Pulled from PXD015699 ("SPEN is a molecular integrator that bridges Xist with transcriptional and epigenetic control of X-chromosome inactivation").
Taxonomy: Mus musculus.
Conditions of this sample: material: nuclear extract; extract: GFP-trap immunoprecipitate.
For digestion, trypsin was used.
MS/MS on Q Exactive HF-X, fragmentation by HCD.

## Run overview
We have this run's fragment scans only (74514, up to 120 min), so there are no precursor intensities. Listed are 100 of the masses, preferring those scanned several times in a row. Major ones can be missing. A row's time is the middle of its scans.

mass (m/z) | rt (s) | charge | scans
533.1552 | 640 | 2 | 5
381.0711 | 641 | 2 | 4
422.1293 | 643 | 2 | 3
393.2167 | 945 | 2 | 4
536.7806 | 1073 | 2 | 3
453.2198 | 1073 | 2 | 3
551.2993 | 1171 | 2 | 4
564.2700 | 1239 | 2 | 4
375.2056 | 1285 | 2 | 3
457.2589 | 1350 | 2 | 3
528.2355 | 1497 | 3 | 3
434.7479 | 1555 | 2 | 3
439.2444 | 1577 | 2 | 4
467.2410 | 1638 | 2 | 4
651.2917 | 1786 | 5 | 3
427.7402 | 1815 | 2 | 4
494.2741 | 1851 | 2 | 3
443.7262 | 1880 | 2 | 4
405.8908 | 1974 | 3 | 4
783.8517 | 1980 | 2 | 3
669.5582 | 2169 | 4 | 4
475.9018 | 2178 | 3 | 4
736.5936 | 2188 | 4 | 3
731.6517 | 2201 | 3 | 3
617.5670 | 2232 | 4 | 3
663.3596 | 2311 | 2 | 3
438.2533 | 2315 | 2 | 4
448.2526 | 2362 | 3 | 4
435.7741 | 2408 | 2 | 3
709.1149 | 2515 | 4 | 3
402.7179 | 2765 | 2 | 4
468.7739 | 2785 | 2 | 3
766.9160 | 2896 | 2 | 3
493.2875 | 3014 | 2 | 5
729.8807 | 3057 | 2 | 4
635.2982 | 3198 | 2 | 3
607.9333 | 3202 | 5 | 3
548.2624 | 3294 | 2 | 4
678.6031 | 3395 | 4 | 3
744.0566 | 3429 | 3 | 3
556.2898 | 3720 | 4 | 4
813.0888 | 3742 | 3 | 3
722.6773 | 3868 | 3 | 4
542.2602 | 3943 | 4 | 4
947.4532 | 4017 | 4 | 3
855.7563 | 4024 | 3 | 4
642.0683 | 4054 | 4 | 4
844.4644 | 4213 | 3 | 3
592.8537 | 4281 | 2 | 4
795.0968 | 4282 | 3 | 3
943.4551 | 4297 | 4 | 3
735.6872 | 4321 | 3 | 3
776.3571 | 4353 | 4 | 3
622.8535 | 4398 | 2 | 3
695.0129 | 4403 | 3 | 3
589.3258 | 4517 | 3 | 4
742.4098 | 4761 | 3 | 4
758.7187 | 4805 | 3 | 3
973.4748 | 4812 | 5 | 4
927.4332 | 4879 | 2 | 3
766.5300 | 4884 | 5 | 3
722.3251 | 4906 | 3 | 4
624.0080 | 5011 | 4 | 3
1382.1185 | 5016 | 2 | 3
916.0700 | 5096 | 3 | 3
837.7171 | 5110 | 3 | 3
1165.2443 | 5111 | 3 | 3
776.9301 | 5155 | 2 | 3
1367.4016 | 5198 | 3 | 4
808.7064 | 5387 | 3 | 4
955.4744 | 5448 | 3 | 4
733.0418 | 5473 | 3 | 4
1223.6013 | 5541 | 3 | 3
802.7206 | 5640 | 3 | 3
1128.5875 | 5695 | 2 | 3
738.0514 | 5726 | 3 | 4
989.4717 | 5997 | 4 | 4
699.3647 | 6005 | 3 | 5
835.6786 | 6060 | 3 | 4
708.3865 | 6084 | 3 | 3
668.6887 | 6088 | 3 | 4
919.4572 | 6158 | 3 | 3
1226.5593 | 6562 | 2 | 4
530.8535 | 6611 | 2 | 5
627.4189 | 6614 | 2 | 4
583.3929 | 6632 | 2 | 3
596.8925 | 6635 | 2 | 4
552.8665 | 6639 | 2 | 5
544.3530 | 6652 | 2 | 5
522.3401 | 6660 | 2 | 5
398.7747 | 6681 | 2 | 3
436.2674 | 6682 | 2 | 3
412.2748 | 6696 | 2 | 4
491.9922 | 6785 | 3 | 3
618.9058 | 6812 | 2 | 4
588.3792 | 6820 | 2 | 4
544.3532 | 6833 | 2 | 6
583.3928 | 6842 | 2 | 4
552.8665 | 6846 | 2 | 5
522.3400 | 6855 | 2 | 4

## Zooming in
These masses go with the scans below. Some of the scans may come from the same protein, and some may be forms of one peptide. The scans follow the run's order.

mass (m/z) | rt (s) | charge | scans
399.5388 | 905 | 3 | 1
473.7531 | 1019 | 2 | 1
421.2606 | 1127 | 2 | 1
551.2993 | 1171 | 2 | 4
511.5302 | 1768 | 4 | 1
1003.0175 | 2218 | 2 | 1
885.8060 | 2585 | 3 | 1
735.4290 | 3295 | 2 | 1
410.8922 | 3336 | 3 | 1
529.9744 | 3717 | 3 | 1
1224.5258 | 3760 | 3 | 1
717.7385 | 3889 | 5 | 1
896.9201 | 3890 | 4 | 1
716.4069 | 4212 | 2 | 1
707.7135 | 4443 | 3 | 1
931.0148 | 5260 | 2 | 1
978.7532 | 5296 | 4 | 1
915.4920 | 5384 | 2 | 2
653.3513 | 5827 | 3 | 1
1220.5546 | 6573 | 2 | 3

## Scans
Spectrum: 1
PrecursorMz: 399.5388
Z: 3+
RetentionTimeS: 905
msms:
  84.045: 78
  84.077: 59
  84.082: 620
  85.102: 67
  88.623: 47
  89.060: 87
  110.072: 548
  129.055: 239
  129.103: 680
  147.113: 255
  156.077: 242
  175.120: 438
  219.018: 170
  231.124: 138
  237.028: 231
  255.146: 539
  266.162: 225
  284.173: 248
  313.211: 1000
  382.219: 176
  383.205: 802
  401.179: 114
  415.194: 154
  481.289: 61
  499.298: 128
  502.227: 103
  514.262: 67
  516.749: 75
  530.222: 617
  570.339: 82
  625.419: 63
Peptide matches:
1. DREEPASKHK	very strong
Protein: Lupus La protein homolog (Ssb, P32067)
Marked peaks: 84.05 = imm. E-H2O | 84.08 = imm. K-NH3 | 110.07 = imm. H | 129.10 = y1-H2O | 147.11 = y1 | 266.16 = y2-H2O | 284.17 = y2 | 401.18 = b3 | 415.19 = internal REE | 481.29 = y4-H2O | 499.30 = y4 | 502.23 = a4 | 516.75 = b9-H2O 2+ | 530.22 = b4 | 570.34 = y5

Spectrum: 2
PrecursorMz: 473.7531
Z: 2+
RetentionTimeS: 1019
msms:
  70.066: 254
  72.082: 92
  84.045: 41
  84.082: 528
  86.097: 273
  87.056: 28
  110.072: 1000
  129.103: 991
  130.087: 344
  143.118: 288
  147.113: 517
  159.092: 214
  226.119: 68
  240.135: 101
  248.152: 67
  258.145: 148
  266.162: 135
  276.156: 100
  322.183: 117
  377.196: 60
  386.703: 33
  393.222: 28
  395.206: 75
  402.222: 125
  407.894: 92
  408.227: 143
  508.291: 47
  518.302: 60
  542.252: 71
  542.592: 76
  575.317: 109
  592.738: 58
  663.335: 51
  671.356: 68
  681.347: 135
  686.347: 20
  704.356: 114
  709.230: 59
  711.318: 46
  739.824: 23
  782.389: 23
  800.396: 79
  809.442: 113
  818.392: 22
Peptide matches:
1. HKELYEK	very strong
Protein: Ribosomal biogenesis protein LAS1L (Las1l, A2BE28)
Marked peaks: 84.05 = imm. E-H2O | 84.08 = imm. K-NH3 | 86.10 = imm. L/I | 110.07 = imm. H | 129.10 = y1-H2O | 130.09 = y1-NH3 | 147.11 = y1 | 248.15 = b2-H2O | 258.15 = y2-H2O | 266.16 = b2 | 276.16 = y2 | 377.20 = b3-H2O | 395.21 = b3 | 508.29 = b4 | 663.34 = y5-H2O | 671.36 = b5 | 681.35 = y5 | 782.39 = b6-H2O | 800.40 = b6 | 809.44 = y6

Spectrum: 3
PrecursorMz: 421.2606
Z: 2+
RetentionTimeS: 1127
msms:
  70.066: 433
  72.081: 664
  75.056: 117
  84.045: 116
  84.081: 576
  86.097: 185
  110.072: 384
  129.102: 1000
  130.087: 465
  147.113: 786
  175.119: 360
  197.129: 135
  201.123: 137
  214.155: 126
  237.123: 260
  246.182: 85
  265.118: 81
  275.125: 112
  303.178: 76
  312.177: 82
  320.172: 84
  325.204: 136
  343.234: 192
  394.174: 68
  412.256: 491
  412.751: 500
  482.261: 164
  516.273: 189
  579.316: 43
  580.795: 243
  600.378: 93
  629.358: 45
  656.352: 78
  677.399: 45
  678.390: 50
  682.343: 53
Peptide matches:
1. QIKEPVK	moderate
Marked peaks: 70.07 = imm. P | 72.08 = imm. V | 84.05 = imm. E-H2O | 84.08 = imm. K-NH3 | 86.10 = imm. L/I | 129.10 = y1-H2O | 130.09 = y1-NH3 | 147.11 = y1 | 197.13 = internal PV | 214.16 = a2 | 246.18 = y2 | 343.23 = y3 | 412.26 = precursor-H2O 2+ | 412.75 = precursor-NH3 2+ | 482.26 = b4-NH3 | 579.32 = b5-NH3 | 600.38 = y5 | 677.40 = b6-H2O | 678.39 = b6-NH3

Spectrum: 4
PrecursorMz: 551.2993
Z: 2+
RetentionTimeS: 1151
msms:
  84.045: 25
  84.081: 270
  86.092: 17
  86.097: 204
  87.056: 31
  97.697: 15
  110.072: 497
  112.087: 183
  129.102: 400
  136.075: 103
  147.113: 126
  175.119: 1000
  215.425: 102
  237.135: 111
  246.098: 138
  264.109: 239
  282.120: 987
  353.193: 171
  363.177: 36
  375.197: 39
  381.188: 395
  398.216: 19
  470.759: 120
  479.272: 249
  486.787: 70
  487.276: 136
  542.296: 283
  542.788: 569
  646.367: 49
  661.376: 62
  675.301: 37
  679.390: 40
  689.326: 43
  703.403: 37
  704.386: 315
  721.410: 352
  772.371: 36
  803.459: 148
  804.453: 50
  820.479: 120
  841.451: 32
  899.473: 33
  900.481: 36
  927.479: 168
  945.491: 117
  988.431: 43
Peptide matches:
1. GSHVFTAARR	strong
Protein: Lupus La protein homolog (Ssb, P32067)
Marked peaks: 110.07 = imm. H | 112.09 = imm. R-NH3 | 175.12 = y1 | 237.14 = internal HV | 264.11 = b3-H2O | 282.12 = b3 | 353.19 = a4 | 363.18 = b4-H2O | 381.19 = b4 | 470.76 = y8-NH3 2+ | 479.27 = y8 2+ | 542.30 = precursor-H2O 2+ | 542.79 = precursor-NH3 2+ | 703.40 = y6-H2O | 704.39 = y6-NH3 | 721.41 = y6 | 803.46 = y7-NH3 | 820.48 = y7 | 927.48 = b9

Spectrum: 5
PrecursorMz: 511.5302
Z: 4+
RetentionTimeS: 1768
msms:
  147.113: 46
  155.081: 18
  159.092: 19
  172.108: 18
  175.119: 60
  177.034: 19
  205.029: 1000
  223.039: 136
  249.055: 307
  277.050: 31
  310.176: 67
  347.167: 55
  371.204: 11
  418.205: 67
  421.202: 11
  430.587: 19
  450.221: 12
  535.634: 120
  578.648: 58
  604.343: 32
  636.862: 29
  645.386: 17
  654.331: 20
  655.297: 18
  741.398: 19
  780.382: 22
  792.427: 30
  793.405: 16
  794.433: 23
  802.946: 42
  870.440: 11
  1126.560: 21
Peptide matches:
1. IRRSPSRPLPEVTDEYK	moderate
Protein: Lupus La protein homolog (Ssb, P32067), if the peptide is right
Marked peaks: 147.11 = y1 | 310.18 = y2 | 430.59 = b11 3+ | 535.63 = b14 3+ | 578.65 = b15 3+ | 636.86 = b11-NH3 2+ | 655.30 = y5 | 794.43 = b14-NH3 2+ | 802.95 = b14 2+

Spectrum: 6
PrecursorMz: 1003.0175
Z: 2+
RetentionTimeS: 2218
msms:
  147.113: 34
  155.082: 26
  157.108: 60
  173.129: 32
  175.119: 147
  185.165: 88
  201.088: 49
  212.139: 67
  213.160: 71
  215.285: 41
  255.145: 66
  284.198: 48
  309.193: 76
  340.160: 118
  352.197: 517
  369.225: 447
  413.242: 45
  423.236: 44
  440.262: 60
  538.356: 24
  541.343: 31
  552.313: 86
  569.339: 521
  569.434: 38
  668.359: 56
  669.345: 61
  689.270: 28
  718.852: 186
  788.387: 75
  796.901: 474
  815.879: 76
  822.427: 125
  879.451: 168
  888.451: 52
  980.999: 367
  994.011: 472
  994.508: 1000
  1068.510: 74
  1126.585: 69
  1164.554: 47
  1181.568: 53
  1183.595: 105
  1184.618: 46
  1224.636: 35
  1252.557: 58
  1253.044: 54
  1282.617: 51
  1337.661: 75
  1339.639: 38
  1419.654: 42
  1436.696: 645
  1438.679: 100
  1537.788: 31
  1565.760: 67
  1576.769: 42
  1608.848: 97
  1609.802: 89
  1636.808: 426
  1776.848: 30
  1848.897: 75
Peptide matches:
1. IVAERPGTNSTGPGPMAPPR	very strong
Protein: Transcription intermediary factor 1-beta (Trim28, Q62318)
Marked peaks: 155.08 = internal PG | 157.11 = y1-H2O | 175.12 = y1 | 185.17 = a2 | 201.09 = internal AE | 213.16 = b2 | 255.15 = y2-NH3 | 284.20 = b3 | 352.20 = y3-NH3 | 369.23 = y3 | 413.24 = b4 | 423.24 = y4-NH3 | 440.26 = y4 | 541.34 = a5 | 552.31 = b5-NH3 | 569.34 = b5 | 668.36 = y6 | 669.35 = b14 2+ | 718.85 = y15 2+ | 788.39 = y16-NH3 2+ | 796.90 = y16 2+ | 822.43 = y8 | 879.45 = y9 | 994.01 = precursor-H2O 2+ | 994.51 = precursor-NH3 2+ | 1126.59 = b11 | 1164.55 = y12-NH3 | 1181.57 = y12 | 1183.60 = b12 | 1282.62 = y13 | 1339.64 = y14 | 1419.65 = y15-NH3 | 1436.70 = y15 | 1537.79 = a16 | 1565.76 = b16 | 1636.81 = b17

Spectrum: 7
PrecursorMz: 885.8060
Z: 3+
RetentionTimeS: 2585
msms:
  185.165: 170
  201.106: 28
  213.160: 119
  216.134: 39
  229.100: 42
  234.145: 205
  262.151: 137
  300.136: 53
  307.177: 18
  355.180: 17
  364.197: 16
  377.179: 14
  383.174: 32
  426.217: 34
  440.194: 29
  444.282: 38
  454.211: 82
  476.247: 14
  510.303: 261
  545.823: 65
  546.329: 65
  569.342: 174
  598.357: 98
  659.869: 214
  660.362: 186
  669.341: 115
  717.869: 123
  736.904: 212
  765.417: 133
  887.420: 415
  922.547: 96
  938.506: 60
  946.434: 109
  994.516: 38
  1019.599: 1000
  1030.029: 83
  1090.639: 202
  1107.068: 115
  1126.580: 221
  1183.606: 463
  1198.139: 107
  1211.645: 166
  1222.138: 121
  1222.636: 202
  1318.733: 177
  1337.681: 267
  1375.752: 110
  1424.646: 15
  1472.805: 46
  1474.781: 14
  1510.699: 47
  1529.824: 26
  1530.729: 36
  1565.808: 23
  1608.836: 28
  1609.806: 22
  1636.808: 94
Compared with scan 6, this peptide measures about 650.38 Da heavier. Shared peaks include scan 6's b2, b5, b11, b12, b14 2+ and b17. Shifted by that mass: scan 6's y3 to 1019.60 (y10 here), y4 to 1090.64 (y11 here), y6 to 1318.73 (y13 here), y8 to 1472.81 (y15 here), y9 to 1529.82 (y16 here).
Peptide matches:
1. IVAERPGTNSTGPGPMAPPRAPGPLSK	very strong
Protein: Transcription intermediary factor 1-beta (Trim28, Q62318)
Marked peaks: 185.17 = a2 | 201.11 = internal PM-CO | 213.16 = b2 | 216.13 = y2-H2O | 229.10 = internal PM | 234.15 = y2 | 300.14 = internal PMA | 383.17 = internal PGPM | 444.28 = y4 | 454.21 = internal PGPMA | 510.30 = y10 2+ | 545.82 = y11 2+ | 546.33 = y11 2+ iso1 | 569.34 = b5 | 598.36 = y6 | 659.87 = y13 2+ | 669.34 = b14 2+ | 717.87 = b15 2+ | 736.90 = y15 2+ | 765.42 = y16 2+ | 922.55 = y9 | 938.51 = b9 | 1019.60 = y10 | 1090.64 = y11 | 1126.58 = b11 | 1183.61 = b12 | 1211.65 = b25 2+ | 1222.14 = y25 2+ | 1222.64 = y25 2+ iso1 | 1318.73 = y13 | 1337.68 = b14 | 1375.75 = y14 | 1472.81 = y15 | 1529.82 = y16 | 1636.81 = b17

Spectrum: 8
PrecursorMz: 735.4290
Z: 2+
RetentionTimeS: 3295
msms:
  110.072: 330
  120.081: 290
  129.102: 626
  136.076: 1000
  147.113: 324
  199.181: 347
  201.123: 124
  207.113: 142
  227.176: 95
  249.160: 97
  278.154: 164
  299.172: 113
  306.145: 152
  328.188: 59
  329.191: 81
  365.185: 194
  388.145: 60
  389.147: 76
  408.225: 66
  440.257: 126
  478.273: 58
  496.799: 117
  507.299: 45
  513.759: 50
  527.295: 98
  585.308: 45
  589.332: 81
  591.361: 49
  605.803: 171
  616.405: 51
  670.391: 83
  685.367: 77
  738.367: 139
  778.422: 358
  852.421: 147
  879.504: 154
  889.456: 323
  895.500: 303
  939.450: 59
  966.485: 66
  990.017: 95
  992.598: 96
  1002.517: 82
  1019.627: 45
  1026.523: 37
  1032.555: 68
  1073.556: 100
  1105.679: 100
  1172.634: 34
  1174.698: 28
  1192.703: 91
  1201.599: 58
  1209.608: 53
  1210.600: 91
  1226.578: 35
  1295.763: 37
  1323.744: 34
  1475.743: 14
Peptide matches:
1. LAARQPIELLSMK	strong
Protein: Pre-mRNA-splicing factor SPF27 (Bcas2, Q9D287)
Marked peaks: 129.10 = y1-H2O | 147.11 = y1 | 278.15 = y2 | 365.19 = y3 | 440.26 = b8 2+ | 478.27 = y4 | 496.80 = b9 2+ | 591.36 = y5 | 879.50 = b8 | 992.60 = b9 | 1105.68 = b10 | 1174.70 = b11-H2O | 1192.70 = b11 | 1323.74 = b12

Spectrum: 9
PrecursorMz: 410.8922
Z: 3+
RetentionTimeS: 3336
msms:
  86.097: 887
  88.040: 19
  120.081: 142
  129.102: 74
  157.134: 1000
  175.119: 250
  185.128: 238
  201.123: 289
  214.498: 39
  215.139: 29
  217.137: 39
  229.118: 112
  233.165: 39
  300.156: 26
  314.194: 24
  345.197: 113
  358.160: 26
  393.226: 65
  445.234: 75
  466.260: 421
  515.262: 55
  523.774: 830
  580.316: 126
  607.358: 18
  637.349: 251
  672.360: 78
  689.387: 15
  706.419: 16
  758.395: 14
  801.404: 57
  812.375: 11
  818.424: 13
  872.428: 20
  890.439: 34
Peptide matches:
1. ALDLENIMRR	very strong
Protein: E3 ubiquitin-protein ligase RNF138 (Rnf138, Q9CQE0)
Marked peaks: 86.10 = imm. L/I | 88.04 = imm. D | 157.13 = a2 | 175.12 = y1 | 185.13 = b2 | 201.12 = internal LD-CO | 229.12 = internal LD | 300.16 = b3 | 314.19 = y2-NH3 | 345.20 = y5 2+ | 358.16 = internal DLE | 445.23 = y3-NH3 | 466.26 = y7 2+ | 515.26 = y8-NH3 2+ | 523.77 = y8 2+ | 580.32 = y9 2+ | 672.36 = y5-NH3 | 689.39 = y5 | 801.40 = y6-NH3 | 818.42 = y6

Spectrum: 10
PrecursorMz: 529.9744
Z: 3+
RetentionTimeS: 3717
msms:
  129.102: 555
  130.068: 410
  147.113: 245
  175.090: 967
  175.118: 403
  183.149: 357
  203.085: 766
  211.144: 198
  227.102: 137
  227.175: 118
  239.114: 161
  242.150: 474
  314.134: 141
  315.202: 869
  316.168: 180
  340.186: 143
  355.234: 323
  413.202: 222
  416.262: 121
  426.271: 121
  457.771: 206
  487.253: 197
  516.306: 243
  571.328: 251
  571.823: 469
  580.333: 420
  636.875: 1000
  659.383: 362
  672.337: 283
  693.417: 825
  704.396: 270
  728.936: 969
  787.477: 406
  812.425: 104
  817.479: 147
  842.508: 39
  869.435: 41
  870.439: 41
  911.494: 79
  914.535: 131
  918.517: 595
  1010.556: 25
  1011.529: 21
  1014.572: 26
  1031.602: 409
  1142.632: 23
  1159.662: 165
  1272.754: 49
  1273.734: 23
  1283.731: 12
Peptide matches:
1. MAILQIMKELNKR	very strong
Protein: Transcription intermediary factor 1-beta (Trim28, Q62318)
Marked peaks: 175.09 = a2 | 175.12 = y1 | 203.09 = b2 | 227.18 = internal IL | 242.15 = internal LQ | 316.17 = b3 | 355.23 = internal ILQ | 426.27 = internal AILQ | 516.31 = y8 2+ | 571.33 = y9-H2O 2+ | 571.82 = y9-NH3 2+ | 580.33 = y9 2+ | 636.88 = y10 2+ | 659.38 = y5 | 693.42 = y11 2+ | 728.94 = y12 2+ | 787.48 = y6 | 918.52 = y7 | 1014.57 = y8-NH3 | 1031.60 = y8 | 1142.63 = y9-NH3 | 1159.66 = y9 | 1272.75 = y10

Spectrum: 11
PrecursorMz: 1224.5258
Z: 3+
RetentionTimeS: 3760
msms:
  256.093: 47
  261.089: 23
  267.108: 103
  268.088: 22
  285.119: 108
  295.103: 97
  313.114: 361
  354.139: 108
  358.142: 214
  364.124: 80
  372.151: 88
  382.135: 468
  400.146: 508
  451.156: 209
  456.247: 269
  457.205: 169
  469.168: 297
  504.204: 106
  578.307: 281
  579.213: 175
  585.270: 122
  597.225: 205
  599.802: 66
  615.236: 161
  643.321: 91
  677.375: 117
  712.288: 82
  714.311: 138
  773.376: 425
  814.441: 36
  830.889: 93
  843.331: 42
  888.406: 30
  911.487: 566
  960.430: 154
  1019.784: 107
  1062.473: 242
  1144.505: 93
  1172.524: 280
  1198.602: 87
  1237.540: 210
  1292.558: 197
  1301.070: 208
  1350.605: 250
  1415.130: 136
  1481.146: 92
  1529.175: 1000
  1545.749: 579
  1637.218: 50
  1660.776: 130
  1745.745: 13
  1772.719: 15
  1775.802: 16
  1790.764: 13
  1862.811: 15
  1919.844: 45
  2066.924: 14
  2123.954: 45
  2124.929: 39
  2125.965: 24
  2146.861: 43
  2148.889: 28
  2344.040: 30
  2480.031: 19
Peptide matches:
1. (-17.03)-QGSGSSQPMEVQEGYGFGSDDPYSSAEPHVSGMKR	very strong
Protein: Transcription intermediary factor 1-beta (Trim28, Q62318)
Marked peaks: 256.09 = b3 | 261.09 = internal ME | 285.12 = a4 | 295.10 = b4-H2O | 313.11 = b4 | 358.14 = internal PME | 372.15 = a5 | 382.14 = b5-H2O | 400.15 = b5 | 456.25 = y8 2+ | 469.17 = b6-H2O | 578.31 = y5 | 585.27 = internal PMEVQ | 597.23 = b7-H2O | 599.80 = y11 2+ | 615.24 = b7 | 643.32 = y12 2+ | 677.38 = y6 | 712.29 = b8 | 714.31 = internal PMEVQE | 773.38 = y14 2+ | 814.44 = y7 | 830.89 = y15 2+ | 843.33 = b9 | 888.41 = y16 2+ | 911.49 = y8 | 960.43 = y18 2+ | 1062.47 = y20 2+ | 1172.52 = y22 2+ | 1198.60 = y11 | 1292.56 = y24-NH3 2+ | 1301.07 = y24 2+ | 1350.61 = y25 2+ | 1415.13 = y26 2+ | 1529.18 = y28 2+ | 1545.75 = y14 | 1660.78 = y15 | 1775.80 = y16 | 1919.84 = y18 | 2066.92 = y19 | 2123.95 = y20 | 2344.04 = y22

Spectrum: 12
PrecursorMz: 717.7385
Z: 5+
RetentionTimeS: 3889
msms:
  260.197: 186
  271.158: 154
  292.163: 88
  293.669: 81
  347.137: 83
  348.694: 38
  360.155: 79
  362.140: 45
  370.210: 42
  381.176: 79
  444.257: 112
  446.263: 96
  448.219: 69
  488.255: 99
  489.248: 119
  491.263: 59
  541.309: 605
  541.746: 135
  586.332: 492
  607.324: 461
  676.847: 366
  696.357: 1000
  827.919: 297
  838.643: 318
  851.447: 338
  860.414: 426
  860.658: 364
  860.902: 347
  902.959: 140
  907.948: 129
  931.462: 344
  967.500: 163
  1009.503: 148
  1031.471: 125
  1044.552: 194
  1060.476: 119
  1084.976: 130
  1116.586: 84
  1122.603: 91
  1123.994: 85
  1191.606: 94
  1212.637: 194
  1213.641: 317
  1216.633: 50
Peptide matches:
1. M(+15.99)GCLLKFSGDLDDQTCREDLHFLFSNHGEIK	weak
Protein: Lupus La protein homolog (Ssb, P32067), if the peptide is right
Marked peaks: 260.20 = y2 | 292.16 = y5 2+ | 446.26 = y4 | 931.46 = y8 | 1044.55 = y9 | 1191.61 = y10

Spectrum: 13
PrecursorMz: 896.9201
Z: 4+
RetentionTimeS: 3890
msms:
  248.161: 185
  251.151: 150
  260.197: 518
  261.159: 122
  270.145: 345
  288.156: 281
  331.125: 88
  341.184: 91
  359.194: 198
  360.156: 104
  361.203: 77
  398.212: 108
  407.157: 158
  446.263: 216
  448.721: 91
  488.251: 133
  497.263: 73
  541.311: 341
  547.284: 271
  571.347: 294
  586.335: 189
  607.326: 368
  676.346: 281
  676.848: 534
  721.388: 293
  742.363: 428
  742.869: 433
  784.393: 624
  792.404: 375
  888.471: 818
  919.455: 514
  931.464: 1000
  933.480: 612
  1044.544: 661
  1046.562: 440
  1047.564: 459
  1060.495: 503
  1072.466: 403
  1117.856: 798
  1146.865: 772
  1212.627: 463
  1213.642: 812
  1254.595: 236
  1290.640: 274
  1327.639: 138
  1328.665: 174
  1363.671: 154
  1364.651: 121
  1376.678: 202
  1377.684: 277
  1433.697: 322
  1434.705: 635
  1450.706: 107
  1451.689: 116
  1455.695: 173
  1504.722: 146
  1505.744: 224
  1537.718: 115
Peptide matches:
1. M(+15.99)GCLLKFSGDLDDQTCREDLHFLFSNHGEIK	strong
Protein: Lupus La protein homolog (Ssb, P32067)
Marked peaks: 260.20 = y2 | 407.16 = internal FSGD | 446.26 = y4 | 448.72 = b8 2+ | 721.39 = y12 2+ | 784.39 = y7 | 931.46 = y8 | 1044.54 = y9 | 1072.47 = b19 2+ | 1146.87 = b30 3+ | 1328.67 = y11

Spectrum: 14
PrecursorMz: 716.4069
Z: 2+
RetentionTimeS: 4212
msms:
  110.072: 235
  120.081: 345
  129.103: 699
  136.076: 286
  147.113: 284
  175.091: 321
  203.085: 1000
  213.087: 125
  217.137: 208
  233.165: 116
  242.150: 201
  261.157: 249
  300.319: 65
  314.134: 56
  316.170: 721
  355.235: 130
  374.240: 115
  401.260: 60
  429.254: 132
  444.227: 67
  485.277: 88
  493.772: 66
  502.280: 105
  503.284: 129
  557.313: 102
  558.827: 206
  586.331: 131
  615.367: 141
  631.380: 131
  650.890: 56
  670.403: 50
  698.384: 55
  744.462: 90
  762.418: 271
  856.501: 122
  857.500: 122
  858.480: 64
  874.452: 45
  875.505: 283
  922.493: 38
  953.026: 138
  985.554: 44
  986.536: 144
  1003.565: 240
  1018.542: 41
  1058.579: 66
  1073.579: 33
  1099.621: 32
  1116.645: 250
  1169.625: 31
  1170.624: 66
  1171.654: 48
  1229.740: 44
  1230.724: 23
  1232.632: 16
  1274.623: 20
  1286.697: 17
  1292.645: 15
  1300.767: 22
Compared with scan 10, this peptide measures about 156.10 Da lighter. Shared peaks include that scan's b2 and b3. Moved by the same mass: scan 10's y5 to 503.28 (y4 here), y6 to 631.38 (y5 here), y7 to 762.42 (y6 here), y8 to 875.51 (y7 here), y9 to 1003.57 (y8 here).
Peptide matches:
1. MAILQIMKELNK	very strong
Protein: Transcription intermediary factor 1-beta (Trim28, Q62318)
Marked peaks: 129.10 = y1-H2O | 147.11 = y1 | 175.09 = a2 | 203.09 = b2 | 242.15 = internal LQ | 261.16 = y2 | 316.17 = b3 | 355.24 = internal ILQ | 374.24 = y3 | 401.26 = a4 | 429.25 = b4 | 485.28 = y4-H2O | 493.77 = y8-NH3 2+ | 502.28 = y8 2+ | 503.28 = y4 | 557.31 = b5 | 558.83 = y9 2+ | 586.33 = b10 2+ | 615.37 = y10 2+ | 631.38 = y5 | 650.89 = y11 2+ | 670.40 = b6 | 762.42 = y6 | 857.50 = y7-H2O | 858.48 = y7-NH3 | 875.51 = y7 | 985.55 = y8-H2O | 986.54 = y8-NH3 | 1003.57 = y8 | 1058.58 = b9 | 1099.62 = y9-NH3 | 1116.65 = y9 | 1171.65 = b10 | 1229.74 = y10 | 1300.77 = y11

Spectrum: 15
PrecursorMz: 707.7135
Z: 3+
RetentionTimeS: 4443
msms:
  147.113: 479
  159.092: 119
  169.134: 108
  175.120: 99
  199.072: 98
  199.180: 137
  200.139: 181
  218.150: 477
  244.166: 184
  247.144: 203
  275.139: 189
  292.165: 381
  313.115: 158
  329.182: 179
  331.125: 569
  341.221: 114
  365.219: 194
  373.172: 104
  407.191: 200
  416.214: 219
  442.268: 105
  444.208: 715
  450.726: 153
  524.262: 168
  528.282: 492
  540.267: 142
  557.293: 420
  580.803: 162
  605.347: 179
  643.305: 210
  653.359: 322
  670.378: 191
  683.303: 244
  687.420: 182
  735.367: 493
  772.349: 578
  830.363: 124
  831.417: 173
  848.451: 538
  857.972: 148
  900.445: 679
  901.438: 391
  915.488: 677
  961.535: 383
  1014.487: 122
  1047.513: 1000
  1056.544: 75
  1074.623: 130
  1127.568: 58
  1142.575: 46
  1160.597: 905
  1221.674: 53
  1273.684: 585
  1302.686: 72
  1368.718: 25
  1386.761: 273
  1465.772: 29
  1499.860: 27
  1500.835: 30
Peptide matches:
1. YKDTNLLILFKEDYFAK	very strong
Protein: Lupus La protein homolog (Ssb, P32067)
Marked peaks: 147.11 = y1 | 200.14 = y2-H2O | 218.15 = y2 | 275.14 = b2-NH3 | 292.17 = b2 | 313.12 = internal DTN-H2O | 329.18 = internal TNL | 331.13 = internal DTN | 341.22 = internal NLL | 365.22 = y3 | 373.17 = internal KED | 407.19 = b3 | 416.21 = b7-NH3 2+ | 442.27 = internal TNLL | 444.21 = internal DTNL | 450.73 = y7 2+ | 524.26 = y8 2+ | 528.28 = y4 | 580.80 = y9 2+ | 643.31 = y5 | 653.36 = y16 3+ | 735.37 = b6 | 772.35 = y6 | 831.42 = b7-NH3 | 848.45 = b7 | 857.97 = y14 2+ | 900.45 = y7 | 915.49 = y15 2+ | 961.54 = b8 | 1047.51 = y8 | 1074.62 = b9 | 1160.60 = y9 | 1273.68 = y10 | 1386.76 = y11 | 1499.86 = y12

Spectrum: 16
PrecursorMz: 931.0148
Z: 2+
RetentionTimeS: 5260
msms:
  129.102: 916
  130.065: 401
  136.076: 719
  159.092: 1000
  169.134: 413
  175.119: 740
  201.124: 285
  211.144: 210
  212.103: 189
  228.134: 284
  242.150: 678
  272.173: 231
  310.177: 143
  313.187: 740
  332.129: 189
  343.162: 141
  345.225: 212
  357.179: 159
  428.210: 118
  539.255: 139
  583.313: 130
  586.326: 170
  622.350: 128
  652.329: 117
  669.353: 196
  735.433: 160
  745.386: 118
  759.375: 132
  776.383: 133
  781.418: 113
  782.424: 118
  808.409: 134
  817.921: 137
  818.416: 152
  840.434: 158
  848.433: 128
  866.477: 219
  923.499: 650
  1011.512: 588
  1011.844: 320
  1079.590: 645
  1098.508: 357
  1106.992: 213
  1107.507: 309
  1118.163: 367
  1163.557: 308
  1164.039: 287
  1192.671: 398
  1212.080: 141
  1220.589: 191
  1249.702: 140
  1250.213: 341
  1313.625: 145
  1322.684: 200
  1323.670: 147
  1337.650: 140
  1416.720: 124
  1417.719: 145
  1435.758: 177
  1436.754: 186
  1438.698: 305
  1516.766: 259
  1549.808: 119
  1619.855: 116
Peptide matches:
1. IQAINEIGVGPFSQFIK	very strong
Protein: Fibronectin type III domain-containing protein 3B (Fndc3b, Q6NWW9)
Marked peaks: 129.10 = y1-H2O | 242.15 = b2 | 313.19 = b3 | 357.18 = internal INE | 428.21 = internal AINE | 622.35 = y5 | 652.33 = b6-NH3 | 669.35 = b6 | 866.48 = y7 | 923.50 = y8 | 1079.59 = y10 | 1192.67 = y11 | 1435.76 = y13 | 1436.75 = b14-H2O

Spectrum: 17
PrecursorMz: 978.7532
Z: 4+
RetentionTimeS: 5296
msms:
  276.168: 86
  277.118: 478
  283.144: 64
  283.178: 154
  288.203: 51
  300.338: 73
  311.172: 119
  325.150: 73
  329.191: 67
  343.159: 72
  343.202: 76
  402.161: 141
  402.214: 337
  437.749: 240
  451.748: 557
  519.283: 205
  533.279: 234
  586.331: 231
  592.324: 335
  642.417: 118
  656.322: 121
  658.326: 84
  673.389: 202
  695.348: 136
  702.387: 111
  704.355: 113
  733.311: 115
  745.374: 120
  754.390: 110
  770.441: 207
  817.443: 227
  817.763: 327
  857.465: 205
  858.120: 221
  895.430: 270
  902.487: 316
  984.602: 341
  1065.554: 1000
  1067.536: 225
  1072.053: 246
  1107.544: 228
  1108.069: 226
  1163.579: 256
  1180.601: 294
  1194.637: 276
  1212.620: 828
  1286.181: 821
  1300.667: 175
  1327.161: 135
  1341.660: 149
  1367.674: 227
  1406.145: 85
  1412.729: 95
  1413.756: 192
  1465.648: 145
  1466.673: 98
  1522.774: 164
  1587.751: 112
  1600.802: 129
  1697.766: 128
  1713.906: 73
Peptide matches:
1. FEPPLFHPNVYPSGTVCLSILEEDKDWRPAITIK	weak
Protein: SUMO-conjugating enzyme UBC9 (Ube2i, P63280), if the peptide is right
Marked peaks: 277.12 = b2 | 311.17 = internal PNV | 343.16 = internal PSGT | 592.32 = internal PPLFH | 642.42 = y6 | 857.47 = y14 2+ | 984.60 = y8 | 1065.55 = y18 2+ | 1212.62 = y32 3+ | 1286.18 = y23 2+ | 1341.66 = b11 | 1522.77 = y27 2+ | 1600.80 = y13 | 1713.91 = y14

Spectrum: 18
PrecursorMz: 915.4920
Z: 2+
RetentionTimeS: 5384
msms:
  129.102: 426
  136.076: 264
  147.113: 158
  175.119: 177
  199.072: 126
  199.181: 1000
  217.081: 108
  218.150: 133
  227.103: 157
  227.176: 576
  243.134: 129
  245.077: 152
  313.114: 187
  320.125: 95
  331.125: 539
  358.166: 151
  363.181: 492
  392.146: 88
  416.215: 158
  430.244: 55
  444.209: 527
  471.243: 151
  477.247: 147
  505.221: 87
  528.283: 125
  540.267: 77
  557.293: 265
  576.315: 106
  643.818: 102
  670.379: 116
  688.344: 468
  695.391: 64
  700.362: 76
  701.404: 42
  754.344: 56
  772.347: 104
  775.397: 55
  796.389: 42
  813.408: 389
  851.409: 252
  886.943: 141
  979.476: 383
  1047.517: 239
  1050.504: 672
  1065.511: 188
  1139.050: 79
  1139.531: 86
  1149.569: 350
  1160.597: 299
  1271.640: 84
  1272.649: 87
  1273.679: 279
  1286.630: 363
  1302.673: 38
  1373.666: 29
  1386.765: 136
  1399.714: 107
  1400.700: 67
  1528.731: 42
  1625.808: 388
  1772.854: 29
Relative to scan 15, the neutral mass is about 291.15 Da lighter. Recurring here: that scan's y1, y2, y4, y6, y8, y9, y10 and y11. Shifted by that mass: scan 15's b6 to 444.21 (b4 here), b7 to 557.29 (b5 here), b8 to 670.38 (b6 here).
Peptide matches:
1. DTNLLILFKEDYFAK	very strong
Protein: Lupus La protein homolog (Ssb, P32067)
Marked peaks: 129.10 = y1-H2O | 136.08 = imm. Y | 147.11 = y1 | 199.07 = b2-H2O | 217.08 = b2 | 218.15 = y2 | 313.11 = b3-H2O | 331.13 = b3 | 416.22 = a4 | 444.21 = b4 | 528.28 = y4 | 540.27 = b5-NH3 | 557.29 = b5 | 670.38 = b6 | 754.34 = y6-H2O | 772.35 = y6 | 1047.52 = y8 | 1160.60 = y9 | 1273.68 = y10 | 1386.77 = y11

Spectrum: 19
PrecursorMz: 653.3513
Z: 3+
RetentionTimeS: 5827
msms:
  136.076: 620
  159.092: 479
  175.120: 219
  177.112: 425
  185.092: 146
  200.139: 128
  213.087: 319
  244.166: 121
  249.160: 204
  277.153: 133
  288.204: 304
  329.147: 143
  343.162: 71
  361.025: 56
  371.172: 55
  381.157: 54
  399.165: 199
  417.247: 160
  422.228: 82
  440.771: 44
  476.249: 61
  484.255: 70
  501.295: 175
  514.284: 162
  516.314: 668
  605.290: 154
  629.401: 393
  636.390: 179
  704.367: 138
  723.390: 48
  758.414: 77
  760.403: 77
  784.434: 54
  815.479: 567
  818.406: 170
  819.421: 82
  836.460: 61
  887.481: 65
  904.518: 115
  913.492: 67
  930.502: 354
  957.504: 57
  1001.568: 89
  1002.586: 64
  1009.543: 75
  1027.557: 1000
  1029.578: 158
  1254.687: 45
Peptide matches:
1. YLAQEVNIPDWIVELR	very strong
Protein: Ribosomal biogenesis protein LAS1L (Las1l, A2BE28)
Marked peaks: 136.08 = imm. Y | 159.09 = imm. W | 175.12 = y1 | 185.09 = internal PD-CO | 213.09 = internal PD | 249.16 = a2 | 277.15 = b2 | 288.20 = y2 | 329.15 = internal AQE | 343.16 = internal EVN | 399.17 = internal PDW | 417.25 = y3 | 476.25 = b4 | 514.28 = y8 2+ | 516.31 = y4 | 605.29 = b5 | 629.40 = y5 | 704.37 = b6 | 815.48 = y6 | 818.41 = b7 | 930.50 = y7 | 1009.54 = y8-H2O | 1027.56 = y8 | 1254.69 = y10

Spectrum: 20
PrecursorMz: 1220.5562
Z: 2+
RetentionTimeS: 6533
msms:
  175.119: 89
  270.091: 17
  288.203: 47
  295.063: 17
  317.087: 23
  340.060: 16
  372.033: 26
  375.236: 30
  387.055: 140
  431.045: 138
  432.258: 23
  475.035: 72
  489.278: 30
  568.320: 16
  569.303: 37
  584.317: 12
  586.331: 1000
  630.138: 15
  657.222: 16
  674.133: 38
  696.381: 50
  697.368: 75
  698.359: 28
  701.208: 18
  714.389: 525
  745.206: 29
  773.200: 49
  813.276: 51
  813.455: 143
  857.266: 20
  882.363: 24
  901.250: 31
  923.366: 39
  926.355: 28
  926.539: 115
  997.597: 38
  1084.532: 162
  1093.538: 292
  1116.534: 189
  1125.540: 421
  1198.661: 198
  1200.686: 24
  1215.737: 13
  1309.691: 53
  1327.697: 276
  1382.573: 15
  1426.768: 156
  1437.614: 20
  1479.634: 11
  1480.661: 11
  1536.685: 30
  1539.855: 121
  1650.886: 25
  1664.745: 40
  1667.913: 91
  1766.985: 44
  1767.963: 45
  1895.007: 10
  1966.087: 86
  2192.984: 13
Peptide matches: unassigned

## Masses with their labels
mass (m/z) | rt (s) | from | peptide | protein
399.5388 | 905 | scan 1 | DREEPASKHK | Ssb
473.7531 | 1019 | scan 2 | HKELYEK | Las1l
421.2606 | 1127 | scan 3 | QIKEPVK (uncertain) | -
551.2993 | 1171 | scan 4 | GSHVFTAARR | Ssb
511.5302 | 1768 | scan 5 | IRRSPSRPLPEVTDEYK (uncertain) | Ssb, if the peptide is right
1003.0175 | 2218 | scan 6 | IVAERPGTNSTGPGPMAPPR | Trim28
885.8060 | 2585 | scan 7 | IVAERPGTNSTGPGPMAPPRAPGPLSK | Trim28
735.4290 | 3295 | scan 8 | LAARQPIELLSMK | Bcas2
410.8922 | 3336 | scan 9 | ALDLENIMRR | Rnf138
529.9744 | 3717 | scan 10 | MAILQIMKELNKR | Trim28
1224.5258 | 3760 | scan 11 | (-17.03)-QGSGSSQPMEVQEGYGFGSDDPYSSAEPHVSGMKR | Trim28
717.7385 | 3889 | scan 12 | M(+15.99)GCLLKFSGDLDDQTCREDLHFLFSNHGEIK (uncertain) | Ssb, if the peptide is right
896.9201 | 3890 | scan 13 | M(+15.99)GCLLKFSGDLDDQTCREDLHFLFSNHGEIK | Ssb
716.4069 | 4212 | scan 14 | MAILQIMKELNK | Trim28
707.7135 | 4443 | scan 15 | YKDTNLLILFKEDYFAK | Ssb
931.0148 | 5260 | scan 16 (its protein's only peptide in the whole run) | IQAINEIGVGPFSQFIK | Fndc3b (rests on one peptide)
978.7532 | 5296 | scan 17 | FEPPLFHPNVYPSGTVCLSILEEDKDWRPAITIK (uncertain) | Ube2i, if the peptide is right
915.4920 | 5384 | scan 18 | DTNLLILFKEDYFAK | Ssb
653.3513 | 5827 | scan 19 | YLAQEVNIPDWIVELR | Las1l
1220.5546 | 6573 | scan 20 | unassigned | -

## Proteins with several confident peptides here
- Scans 1, 4, 13, 15 and 18: 5 peptides of Lupus La protein homolog (Ssb, P32067). These scans cover residues 175-191, 229-259, 341-350 and 397-406 of its 415 residues. Scans 5 and 12 may belong here too.
- Scans 2 and 19: 2 peptides of Ribosomal biogenesis protein LAS1L (Las1l, A2BE28). These scans cover residues 125-140 and 246-252 of its 776 residues.
- Scans 6, 7, 10, 11 and 14: 5 peptides of Transcription intermediary factor 1-beta (Trim28, Q62318). These scans cover residues 298-310 and 409-470 of its 834 residues.